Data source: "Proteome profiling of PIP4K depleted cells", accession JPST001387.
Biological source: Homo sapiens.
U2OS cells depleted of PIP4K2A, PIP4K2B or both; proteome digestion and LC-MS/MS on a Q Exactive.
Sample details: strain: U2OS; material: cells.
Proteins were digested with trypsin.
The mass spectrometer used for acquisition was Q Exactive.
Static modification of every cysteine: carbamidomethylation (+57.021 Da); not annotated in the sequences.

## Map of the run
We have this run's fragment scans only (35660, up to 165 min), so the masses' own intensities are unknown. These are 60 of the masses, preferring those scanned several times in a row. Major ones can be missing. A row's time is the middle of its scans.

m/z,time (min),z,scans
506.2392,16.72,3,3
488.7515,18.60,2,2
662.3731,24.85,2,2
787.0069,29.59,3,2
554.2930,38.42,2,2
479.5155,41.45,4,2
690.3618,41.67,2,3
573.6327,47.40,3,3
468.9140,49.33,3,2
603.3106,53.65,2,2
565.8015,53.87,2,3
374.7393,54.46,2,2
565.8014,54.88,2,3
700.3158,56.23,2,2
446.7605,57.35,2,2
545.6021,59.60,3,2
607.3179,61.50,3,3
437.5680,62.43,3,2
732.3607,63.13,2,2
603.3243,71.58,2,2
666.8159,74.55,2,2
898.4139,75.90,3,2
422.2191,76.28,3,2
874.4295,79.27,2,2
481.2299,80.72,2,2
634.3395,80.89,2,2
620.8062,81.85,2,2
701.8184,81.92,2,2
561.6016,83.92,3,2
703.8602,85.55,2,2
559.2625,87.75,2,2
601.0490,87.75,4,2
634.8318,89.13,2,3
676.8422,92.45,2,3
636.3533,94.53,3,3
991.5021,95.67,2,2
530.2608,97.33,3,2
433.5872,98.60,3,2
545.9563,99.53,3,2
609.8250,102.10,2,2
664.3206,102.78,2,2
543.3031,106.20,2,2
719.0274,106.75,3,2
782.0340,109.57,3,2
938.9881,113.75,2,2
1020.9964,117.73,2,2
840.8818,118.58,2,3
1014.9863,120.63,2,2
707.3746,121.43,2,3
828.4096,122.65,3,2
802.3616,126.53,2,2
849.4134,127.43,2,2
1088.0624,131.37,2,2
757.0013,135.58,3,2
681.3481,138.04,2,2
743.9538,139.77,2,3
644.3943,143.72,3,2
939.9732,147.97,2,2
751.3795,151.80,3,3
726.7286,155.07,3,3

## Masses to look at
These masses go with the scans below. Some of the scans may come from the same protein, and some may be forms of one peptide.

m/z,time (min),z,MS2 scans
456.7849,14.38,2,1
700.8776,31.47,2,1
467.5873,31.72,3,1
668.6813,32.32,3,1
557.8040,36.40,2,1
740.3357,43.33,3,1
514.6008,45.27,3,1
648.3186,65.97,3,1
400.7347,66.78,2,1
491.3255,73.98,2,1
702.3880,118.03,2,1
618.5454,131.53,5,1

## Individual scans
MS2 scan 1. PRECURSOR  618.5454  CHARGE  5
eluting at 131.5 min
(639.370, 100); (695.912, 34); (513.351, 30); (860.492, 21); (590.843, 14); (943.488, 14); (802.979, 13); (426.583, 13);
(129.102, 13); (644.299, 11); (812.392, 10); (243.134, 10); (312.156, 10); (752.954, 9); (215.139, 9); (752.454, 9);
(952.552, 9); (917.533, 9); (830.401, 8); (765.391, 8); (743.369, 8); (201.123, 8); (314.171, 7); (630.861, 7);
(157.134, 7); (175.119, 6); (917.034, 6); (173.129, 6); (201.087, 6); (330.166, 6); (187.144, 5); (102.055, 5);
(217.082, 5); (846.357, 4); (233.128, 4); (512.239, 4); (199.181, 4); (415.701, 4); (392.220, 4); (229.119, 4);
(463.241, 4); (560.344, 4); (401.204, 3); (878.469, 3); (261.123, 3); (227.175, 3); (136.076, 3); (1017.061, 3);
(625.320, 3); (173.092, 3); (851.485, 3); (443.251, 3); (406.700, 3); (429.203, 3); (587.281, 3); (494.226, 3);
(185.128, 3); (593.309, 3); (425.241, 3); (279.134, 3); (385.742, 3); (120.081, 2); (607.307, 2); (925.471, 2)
Peak labels:
- imm. E, 102.055
- AL-CO internal, 157.134
- EA-CO internal, 173.092
- SL-CO internal, 173.129
- y1, 175.119
- AL internal, 185.128
- TI-CO internal, 187.144
- LL-CO internal, 199.181
- EA internal, 201.087
- SL internal, 201.123
- TI internal, 215.139
- DT internal, 217.082
- LL internal, 227.175
- LD internal, 229.119
- LE internal, 243.134
- LDT-H2O internal, 312.156
- LEA internal, 314.171
- LDT internal, 330.166
- ALDT internal, 401.204
- b9-H2O++, 406.700
- b9++, 415.701
- y11+++, 426.583
- SLLE internal, 443.251
- b10-H2O++, 463.241
- y4, 513.351
- b6, 587.281
- y10++, 590.843
- b12++, 593.309
- y11-NH3++, 630.861
- y11++, 639.370
- b7, 644.299
- y12++, 695.912
- b8, 743.369
- y13++, 752.454
- y13++ M+1, 752.954
- y14++, 802.979
- b9-H2O, 812.392
- b9, 830.401
- y15-H2O++, 851.485
- y15++, 860.492
- y16++, 917.034
- y16++ M+1, 917.533
- b10-H2O, 925.471
- b10, 943.488
- y17++, 952.552
Shortlist:
- KEGNASGVSLLEALDTILPPTRPTDKPLR (confidence 99%)
From: Elongation factor 1-alpha 2 (EEF1A2, Q05639)

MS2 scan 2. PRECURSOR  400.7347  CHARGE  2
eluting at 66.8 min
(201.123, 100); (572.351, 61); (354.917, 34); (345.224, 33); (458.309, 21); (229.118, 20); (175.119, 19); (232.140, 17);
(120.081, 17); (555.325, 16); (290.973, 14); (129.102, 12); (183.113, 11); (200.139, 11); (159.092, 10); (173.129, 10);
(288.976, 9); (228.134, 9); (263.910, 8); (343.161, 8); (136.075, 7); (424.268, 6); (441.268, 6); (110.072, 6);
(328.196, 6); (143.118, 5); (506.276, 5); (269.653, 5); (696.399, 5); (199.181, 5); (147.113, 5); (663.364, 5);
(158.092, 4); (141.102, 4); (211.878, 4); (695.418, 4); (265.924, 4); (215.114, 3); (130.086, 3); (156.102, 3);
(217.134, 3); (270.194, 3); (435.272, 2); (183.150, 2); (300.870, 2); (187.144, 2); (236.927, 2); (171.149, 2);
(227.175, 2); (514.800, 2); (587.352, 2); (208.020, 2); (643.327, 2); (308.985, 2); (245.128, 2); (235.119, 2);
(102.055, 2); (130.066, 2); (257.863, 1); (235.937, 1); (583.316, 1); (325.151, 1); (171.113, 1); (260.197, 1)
Peak labels:
- LG-CO internal, 143.118
- y1-NH3, 158.092
- LG internal, 171.113
- y1, 175.119
- IL-CO internal, 199.181
- LN-CO internal, 200.139
- a2, 201.123
- y2-NH3, 215.114
- IL internal, 227.175
- LN internal, 228.134
- b2, 229.118
- y2, 232.140
- b3-H2O, 325.151
- y3-NH3, 328.196
- b3, 343.161
- y3, 345.224
- y4, 458.309
- y5-NH3, 555.325
- y5, 572.351
Shortlist:
- DLNILGR (confidence 99%)
From: CTD small phosphatase-like protein 2 (CTDSPL2, Q05D32)

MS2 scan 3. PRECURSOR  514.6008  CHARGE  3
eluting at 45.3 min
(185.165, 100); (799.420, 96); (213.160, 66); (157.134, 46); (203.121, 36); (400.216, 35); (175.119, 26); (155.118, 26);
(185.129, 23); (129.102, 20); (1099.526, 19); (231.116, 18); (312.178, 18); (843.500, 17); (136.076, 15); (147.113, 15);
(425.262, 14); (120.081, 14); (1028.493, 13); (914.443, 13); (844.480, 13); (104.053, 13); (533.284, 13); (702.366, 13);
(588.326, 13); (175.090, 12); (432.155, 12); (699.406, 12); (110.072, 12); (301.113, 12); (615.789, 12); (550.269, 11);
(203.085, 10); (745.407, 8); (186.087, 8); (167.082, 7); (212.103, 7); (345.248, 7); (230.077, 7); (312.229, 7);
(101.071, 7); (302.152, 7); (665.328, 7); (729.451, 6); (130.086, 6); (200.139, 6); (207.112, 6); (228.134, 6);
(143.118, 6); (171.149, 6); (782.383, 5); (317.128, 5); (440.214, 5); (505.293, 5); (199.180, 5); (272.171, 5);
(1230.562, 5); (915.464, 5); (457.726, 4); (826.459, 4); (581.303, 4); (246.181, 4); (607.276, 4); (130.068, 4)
Peak labels:
- imm. M, 104.053
- imm. H, 110.072
- imm. Y, 136.076
- MA-CO internal, 175.090
- y1, 175.119
- a2, 185.165
- AN internal, 186.087
- MA internal, 203.085
- VM-CO internal, 203.121
- PN internal, 212.103
- b2, 213.160
- ND internal, 230.077
- VM internal, 231.116
- AND internal, 301.113
- VMA internal, 302.152
- y2, 312.178
- b3, 312.229
- MAN internal, 317.128
- y6++, 400.216
- y3, 425.262
- MAND internal, 432.155
- y7++, 457.726
- y9++, 550.269
- y4, 588.326
- y10-NH3++, 607.276
- y10++, 615.789
- y11++, 665.328
- y5, 702.366
- y6, 799.420
- y7, 914.443
- y8, 1028.493
- y9, 1099.526
- y10, 1230.562
Shortlist:
- VLVMANDPNYLHR (confidence 99%)
From: Serine/threonine-protein phosphatase 2A 65 kDa regulatory subunit A beta isoform (PPP2R1B, P30154)

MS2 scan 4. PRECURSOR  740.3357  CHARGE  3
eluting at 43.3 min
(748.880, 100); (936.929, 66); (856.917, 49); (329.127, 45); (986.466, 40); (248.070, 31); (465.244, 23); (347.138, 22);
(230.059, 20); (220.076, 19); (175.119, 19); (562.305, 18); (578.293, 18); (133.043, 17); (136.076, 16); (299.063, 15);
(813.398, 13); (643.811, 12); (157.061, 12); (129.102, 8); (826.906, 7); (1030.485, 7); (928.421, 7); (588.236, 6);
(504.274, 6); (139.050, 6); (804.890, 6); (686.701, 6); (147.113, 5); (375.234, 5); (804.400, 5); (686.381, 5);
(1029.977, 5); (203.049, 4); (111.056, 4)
Peak labels:
- a1, 133.043
- y1, 175.119
- a2, 220.076
- b2-H2O, 230.059
- b2, 248.070
- b3-H2O, 329.127
- b3, 347.138
- y3, 375.234
- y8++, 465.244
- y4, 504.274
- y10++, 578.293
- y11++, 643.811
- y13++, 748.880
- y14-H2O++, 804.400
- y14-NH3++, 804.890
- y14++, 813.398
- y15++, 856.917
- y16-NH3++, 928.421
- y16++, 936.929
- y17++, 986.466
- y18++, 1029.977
- y18++ M+1, 1030.485
Shortlist:
- CSVCSEPIMPEPGRDETVR (confidence 99%)
From: Zyxin (ZYX, Q15942)

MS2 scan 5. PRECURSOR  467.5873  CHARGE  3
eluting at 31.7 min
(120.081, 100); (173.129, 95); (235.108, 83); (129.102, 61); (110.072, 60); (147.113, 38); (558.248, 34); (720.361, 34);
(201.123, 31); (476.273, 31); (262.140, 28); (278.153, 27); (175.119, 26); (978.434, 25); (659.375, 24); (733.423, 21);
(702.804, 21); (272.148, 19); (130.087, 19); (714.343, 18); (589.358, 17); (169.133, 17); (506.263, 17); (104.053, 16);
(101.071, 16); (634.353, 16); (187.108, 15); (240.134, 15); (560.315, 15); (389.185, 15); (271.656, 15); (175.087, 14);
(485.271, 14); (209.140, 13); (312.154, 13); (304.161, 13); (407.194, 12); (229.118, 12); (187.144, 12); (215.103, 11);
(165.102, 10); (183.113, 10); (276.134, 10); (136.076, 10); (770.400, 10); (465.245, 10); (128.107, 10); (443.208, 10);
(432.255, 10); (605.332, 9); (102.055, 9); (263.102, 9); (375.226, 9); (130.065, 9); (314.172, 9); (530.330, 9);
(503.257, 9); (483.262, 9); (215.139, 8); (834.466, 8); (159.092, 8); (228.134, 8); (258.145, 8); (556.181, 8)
Peak labels:
- imm. Q, 101.071
- a1, 102.055
- imm. M, 104.053
- y1-H2O, 129.102
- y1-NH3, 130.087
- y1, 147.113
- b2-H2O, 240.134
- b2, 258.145
- y2, 278.153
- y3-H2O, 389.185
- y3, 407.194
- b4, 485.271
- y4, 506.263
- y5, 605.332
- y6, 720.361
Shortlist:
- EKQVPVDVVEMK (confidence 99%)
From: Eukaryotic translation initiation factor 3 subunit B (EIF3B, P55884)

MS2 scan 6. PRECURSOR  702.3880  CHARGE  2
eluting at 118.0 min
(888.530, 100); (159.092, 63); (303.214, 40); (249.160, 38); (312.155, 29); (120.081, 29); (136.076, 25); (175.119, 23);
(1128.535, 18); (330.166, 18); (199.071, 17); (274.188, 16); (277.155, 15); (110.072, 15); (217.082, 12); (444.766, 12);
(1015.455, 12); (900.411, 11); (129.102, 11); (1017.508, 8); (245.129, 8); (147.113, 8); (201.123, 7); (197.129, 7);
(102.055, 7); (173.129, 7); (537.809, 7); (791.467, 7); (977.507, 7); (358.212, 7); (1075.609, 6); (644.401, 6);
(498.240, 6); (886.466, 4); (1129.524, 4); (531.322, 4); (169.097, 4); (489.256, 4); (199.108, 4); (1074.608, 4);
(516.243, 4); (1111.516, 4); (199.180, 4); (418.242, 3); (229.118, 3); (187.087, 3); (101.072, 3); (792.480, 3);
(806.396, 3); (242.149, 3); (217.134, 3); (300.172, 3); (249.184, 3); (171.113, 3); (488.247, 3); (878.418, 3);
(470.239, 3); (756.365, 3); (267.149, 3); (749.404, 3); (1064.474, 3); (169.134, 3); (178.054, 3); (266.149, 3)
Peak labels:
- a1, 102.055
- imm. F, 120.081
- imm. W, 159.092
- SL-CO internal, 173.129
- y1, 175.119
- b2-H2O, 199.071
- SL internal, 201.123
- b2, 217.082
- PF-CO internal, 217.134
- ID internal, 229.118
- PF internal, 245.129
- LW internal, 300.172
- y2, 303.214
- b3-H2O, 312.155
- b3, 330.166
- PFL internal, 358.212
- y3, 418.242
- y7++, 444.766
- a4, 488.247
- b4, 516.243
- y4, 531.322
- y8++, 537.809
- y7, 888.530
- y8, 1074.608
Shortlist:
- ESLWPFLIDKR (confidence 99%)
From: Methionine adenosyltransferase 2 subunit beta (MAT2B, Q9NZL9)

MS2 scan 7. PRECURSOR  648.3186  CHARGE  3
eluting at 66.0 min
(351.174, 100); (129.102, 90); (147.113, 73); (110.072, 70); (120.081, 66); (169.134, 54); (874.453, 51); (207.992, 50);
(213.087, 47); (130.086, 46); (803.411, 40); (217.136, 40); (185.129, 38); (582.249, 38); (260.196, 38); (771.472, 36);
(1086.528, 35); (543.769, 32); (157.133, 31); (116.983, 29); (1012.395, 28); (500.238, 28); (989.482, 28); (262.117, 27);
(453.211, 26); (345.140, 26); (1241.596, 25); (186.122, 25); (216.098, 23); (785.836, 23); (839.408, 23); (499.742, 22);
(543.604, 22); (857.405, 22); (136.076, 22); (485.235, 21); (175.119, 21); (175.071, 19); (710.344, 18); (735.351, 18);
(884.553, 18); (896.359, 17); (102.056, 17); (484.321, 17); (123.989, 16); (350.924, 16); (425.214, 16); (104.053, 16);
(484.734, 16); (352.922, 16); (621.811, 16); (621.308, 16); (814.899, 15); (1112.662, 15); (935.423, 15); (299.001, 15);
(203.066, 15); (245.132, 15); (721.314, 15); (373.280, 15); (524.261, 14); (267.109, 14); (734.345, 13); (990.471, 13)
Peak labels:
- imm. E, 102.056
- imm. H, 110.072
- imm. F, 120.081
- y1-H2O, 129.102
- y1-NH3, 130.086
- y1, 147.113
- a2, 175.071
- b2, 203.066
- y2, 260.196
- y3, 373.280
- a4, 425.214
- b4, 453.211
- y10++, 543.769
- b5, 582.249
- b6, 710.344
- b13++, 721.314
- b14++, 785.836
- y7, 803.411
- b7-H2O, 839.408
- b7, 857.405
- y8, 874.453
- y9, 989.482
- y10, 1086.528
Shortlist:
- DSLHEKFPDAGEDELLK (confidence 99%)
From: Ras GTPase-activating-like protein IQGAP1 (IQGAP1, P46940)

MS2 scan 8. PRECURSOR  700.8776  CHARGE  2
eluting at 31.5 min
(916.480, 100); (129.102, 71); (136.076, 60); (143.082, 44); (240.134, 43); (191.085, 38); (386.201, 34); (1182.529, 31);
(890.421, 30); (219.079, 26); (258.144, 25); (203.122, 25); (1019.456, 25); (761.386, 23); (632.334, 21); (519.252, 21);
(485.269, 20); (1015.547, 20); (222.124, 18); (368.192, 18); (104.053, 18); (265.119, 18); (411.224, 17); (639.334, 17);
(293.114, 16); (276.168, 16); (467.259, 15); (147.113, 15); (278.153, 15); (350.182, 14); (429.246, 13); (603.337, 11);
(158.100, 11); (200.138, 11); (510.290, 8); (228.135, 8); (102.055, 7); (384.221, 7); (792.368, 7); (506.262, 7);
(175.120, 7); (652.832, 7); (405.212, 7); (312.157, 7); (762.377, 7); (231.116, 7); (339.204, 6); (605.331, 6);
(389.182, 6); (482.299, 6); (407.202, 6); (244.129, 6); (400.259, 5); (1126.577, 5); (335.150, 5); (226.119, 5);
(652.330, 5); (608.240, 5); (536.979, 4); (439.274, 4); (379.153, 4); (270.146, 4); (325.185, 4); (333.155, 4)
The same neutral mass as scan 5, at another charge and at about the same time. The peaks in common include that scan's b2, b4, y1, y2, y3, y4 and y5.
Peak labels:
- a1, 102.055
- imm. M, 104.053
- y1-H2O, 129.102
- y1, 147.113
- b2-H2O, 240.134
- b2, 258.144
- y2, 278.153
- PVD internal, 312.157
- QVP internal, 325.185
- b3-H2O, 368.192
- b3, 386.201
- y3-H2O, 389.182
- y3, 407.202
- VPVD internal, 411.224
- b4-H2O, 467.259
- b4, 485.269
- y4, 506.262
- PVDVV internal, 510.290
- y5, 605.331
- PVDVVE internal, 639.334
- y8, 916.480
- y9, 1015.547
- y10-NH3, 1126.577
Shortlist:
- EKQVPVDVVEMK (confidence 99%)
From: Eukaryotic translation initiation factor 3 subunit B (EIF3B, P55884)
Likely also present: SMYEEEINETR, 2+, precursor 700.80. Ions: y1 175.120, b2 219.079, y2 276.168, y3 405.212, y4 519.252, y5 632.334, y7 890.421, y8 1019.456, y9 1182.529

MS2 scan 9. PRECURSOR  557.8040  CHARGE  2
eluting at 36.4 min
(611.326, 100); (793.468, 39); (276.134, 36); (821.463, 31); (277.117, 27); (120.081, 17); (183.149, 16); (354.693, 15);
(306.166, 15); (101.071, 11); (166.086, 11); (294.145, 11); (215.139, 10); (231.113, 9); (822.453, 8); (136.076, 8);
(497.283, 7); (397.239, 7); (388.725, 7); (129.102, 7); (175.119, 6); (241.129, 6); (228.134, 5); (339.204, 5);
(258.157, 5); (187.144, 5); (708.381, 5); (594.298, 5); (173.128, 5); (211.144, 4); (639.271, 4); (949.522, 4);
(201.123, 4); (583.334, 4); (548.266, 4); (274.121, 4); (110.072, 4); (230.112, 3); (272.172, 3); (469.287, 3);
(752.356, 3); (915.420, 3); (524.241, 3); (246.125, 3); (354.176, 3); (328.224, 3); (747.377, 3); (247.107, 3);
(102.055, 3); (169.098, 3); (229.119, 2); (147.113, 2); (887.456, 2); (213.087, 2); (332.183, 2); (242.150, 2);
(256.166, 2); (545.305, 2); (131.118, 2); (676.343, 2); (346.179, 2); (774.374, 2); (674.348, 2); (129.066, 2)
Peak labels:
- imm. Q, 101.071
- imm. F, 120.081
- y1, 166.086
- PA internal, 169.098
- PI-CO internal, 183.149
- PI internal, 211.144
- b2-NH3, 241.129
- IQ internal, 242.150
- b2, 258.157
- y2-H2O, 276.134
- y2-NH3, 277.117
- y2, 294.145
- b6++, 306.166
- PIQ internal, 339.204
- b7-NH3++, 346.179
- PAAN internal, 354.176
- b7++, 354.693
- a5, 469.287
- b5, 497.283
- a6, 583.334
- b6-NH3, 594.298
- b6, 611.326
- b7, 708.381
- a8, 793.468
- b8, 821.463
- b9, 949.522
Shortlist:
- TRPAANPIQF (confidence 99%)
From: Ribonucleoside-diphosphate reductase large subunit (RRM1, P23921)

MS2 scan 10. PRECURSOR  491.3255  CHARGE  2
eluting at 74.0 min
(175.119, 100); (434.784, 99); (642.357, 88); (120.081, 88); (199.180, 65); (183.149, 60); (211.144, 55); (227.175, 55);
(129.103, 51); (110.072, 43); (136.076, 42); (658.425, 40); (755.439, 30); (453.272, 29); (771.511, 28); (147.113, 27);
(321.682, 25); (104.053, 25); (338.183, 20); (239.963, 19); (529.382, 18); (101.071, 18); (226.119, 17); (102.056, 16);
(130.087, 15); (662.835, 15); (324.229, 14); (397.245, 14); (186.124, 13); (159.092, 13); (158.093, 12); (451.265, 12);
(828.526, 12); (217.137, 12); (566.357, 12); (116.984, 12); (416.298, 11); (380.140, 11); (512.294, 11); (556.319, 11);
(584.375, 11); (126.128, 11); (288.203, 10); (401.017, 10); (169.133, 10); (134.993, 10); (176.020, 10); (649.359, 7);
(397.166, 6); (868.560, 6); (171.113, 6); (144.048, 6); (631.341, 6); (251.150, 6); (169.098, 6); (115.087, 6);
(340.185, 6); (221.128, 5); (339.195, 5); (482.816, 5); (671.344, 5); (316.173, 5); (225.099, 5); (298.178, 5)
Peak labels:
- imm. E, 102.056
- y1-NH3, 158.093
- y1, 175.119
- a2, 183.149
- b2, 211.144
- y2, 288.203
- b3, 324.229
- PLE internal, 340.185
- y3, 416.298
- y7++, 434.784
- b4, 453.272
- prec-NH3++, 482.816
- y4, 529.382
- b5, 566.357
- y5, 658.425
- y6, 771.511
- y7, 868.560
Shortlist:
- LPLELKLR (confidence 99%)
From: F-box only protein 7 (FBXO7, Q9Y3I1)

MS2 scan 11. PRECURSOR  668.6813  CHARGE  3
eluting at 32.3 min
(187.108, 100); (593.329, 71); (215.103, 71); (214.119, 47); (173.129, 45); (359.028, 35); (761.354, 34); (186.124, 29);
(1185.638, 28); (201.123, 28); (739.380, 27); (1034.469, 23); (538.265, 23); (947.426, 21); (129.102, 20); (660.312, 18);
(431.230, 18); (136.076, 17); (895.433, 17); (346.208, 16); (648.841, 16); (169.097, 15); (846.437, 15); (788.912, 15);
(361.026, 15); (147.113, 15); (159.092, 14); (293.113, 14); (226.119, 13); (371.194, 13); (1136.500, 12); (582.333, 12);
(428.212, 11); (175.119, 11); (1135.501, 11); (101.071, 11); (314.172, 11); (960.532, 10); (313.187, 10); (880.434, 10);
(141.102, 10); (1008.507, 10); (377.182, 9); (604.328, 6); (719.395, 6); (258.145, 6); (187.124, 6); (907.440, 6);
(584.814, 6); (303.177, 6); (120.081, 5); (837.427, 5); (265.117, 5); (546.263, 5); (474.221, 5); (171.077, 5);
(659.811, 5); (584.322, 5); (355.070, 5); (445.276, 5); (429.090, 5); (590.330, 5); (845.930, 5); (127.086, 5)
Peak labels:
- imm. Q, 101.071
- y1-H2O, 129.102
- imm. Y, 136.076
- y1, 147.113
- VN-CO internal, 186.124
- a2, 187.108
- VN internal, 214.119
- b2, 215.103
- PQ internal, 226.119
- y2-NH3, 258.145
- YE-CO internal, 265.117
- YE internal, 293.113
- VVN internal, 313.187
- b3, 314.172
- y3, 346.208
- NVY internal, 377.182
- b4, 428.212
- y4, 445.276
- y5, 582.333
- y10-NH3++, 584.814
- y10++, 593.329
- y11-H2O++, 648.841
- y6, 719.395
- y12++, 739.380
- y13++, 788.912
- y14-NH3++, 837.427
- y14++, 845.930
- y8, 960.532
- y10, 1185.638
Shortlist:
- DVVNVYEPQLQHHVAQK (confidence 99%)
From: UDP-N-acetylhexosamine pyrophosphorylase (UAP1, Q16222)

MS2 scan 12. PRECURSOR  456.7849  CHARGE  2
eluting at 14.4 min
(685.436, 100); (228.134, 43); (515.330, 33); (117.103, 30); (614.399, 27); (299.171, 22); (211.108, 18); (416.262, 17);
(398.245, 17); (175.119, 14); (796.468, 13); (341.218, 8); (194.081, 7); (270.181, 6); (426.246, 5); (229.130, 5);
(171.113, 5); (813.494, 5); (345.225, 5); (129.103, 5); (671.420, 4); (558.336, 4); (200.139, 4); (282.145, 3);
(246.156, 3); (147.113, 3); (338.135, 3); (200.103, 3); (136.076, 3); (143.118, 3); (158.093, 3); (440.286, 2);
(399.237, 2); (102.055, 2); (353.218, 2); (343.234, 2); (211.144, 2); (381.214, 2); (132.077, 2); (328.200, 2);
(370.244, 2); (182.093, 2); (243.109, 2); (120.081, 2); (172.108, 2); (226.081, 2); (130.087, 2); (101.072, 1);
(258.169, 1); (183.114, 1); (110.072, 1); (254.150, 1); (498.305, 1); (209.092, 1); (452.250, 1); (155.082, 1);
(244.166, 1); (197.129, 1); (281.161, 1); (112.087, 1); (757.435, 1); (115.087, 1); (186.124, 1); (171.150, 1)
Peak labels:
- imm. Q, 101.072
- imm. R-NH3, 112.087
- AV-CO internal, 143.118
- y1-NH3, 158.093
- AV internal, 171.113
- QA-CO internal, 172.108
- y1, 175.119
- QA internal, 200.103
- a2, 200.139
- b2-NH3, 211.108
- b2, 228.134
- y2-NH3, 229.130
- y2, 246.156
- y5++, 258.169
- AVV internal, 270.181
- b3-H2O, 281.161
- b3-NH3, 282.145
- b3, 299.171
- y3-NH3, 328.200
- AVVA internal, 341.218
- y3, 345.225
- b4-NH3, 381.214
- y4-NH3, 399.237
- y4, 416.262
- y5-NH3, 498.305
- y5, 515.330
- y6, 614.399
- y7, 685.436
- y8-NH3, 796.468
- y8, 813.494
Shortlist:
- VQAVVAVAR (confidence 90%)
From: Spectrin beta chain, non-erythrocytic 1 (SPTBN1, Q01082)

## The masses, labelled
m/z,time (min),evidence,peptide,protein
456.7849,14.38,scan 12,VQAVVAVAR,SPTBN1
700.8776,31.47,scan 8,EKQVPVDVVEMK,EIF3B
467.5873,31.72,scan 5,EKQVPVDVVEMK,EIF3B
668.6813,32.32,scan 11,DVVNVYEPQLQHHVAQK,UAP1
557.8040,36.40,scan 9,TRPAANPIQF,RRM1
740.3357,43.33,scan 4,CSVCSEPIMPEPGRDETVR,ZYX
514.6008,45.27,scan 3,VLVMANDPNYLHR,PPP2R1B
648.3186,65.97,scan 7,DSLHEKFPDAGEDELLK,IQGAP1
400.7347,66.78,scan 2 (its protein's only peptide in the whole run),DLNILGR,CTDSPL2 (rests on one peptide)
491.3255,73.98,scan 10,LPLELKLR,FBXO7
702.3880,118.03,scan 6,ESLWPFLIDKR,MAT2B
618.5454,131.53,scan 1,KEGNASGVSLLEALDTILPPTRPTDKPLR,EEF1A2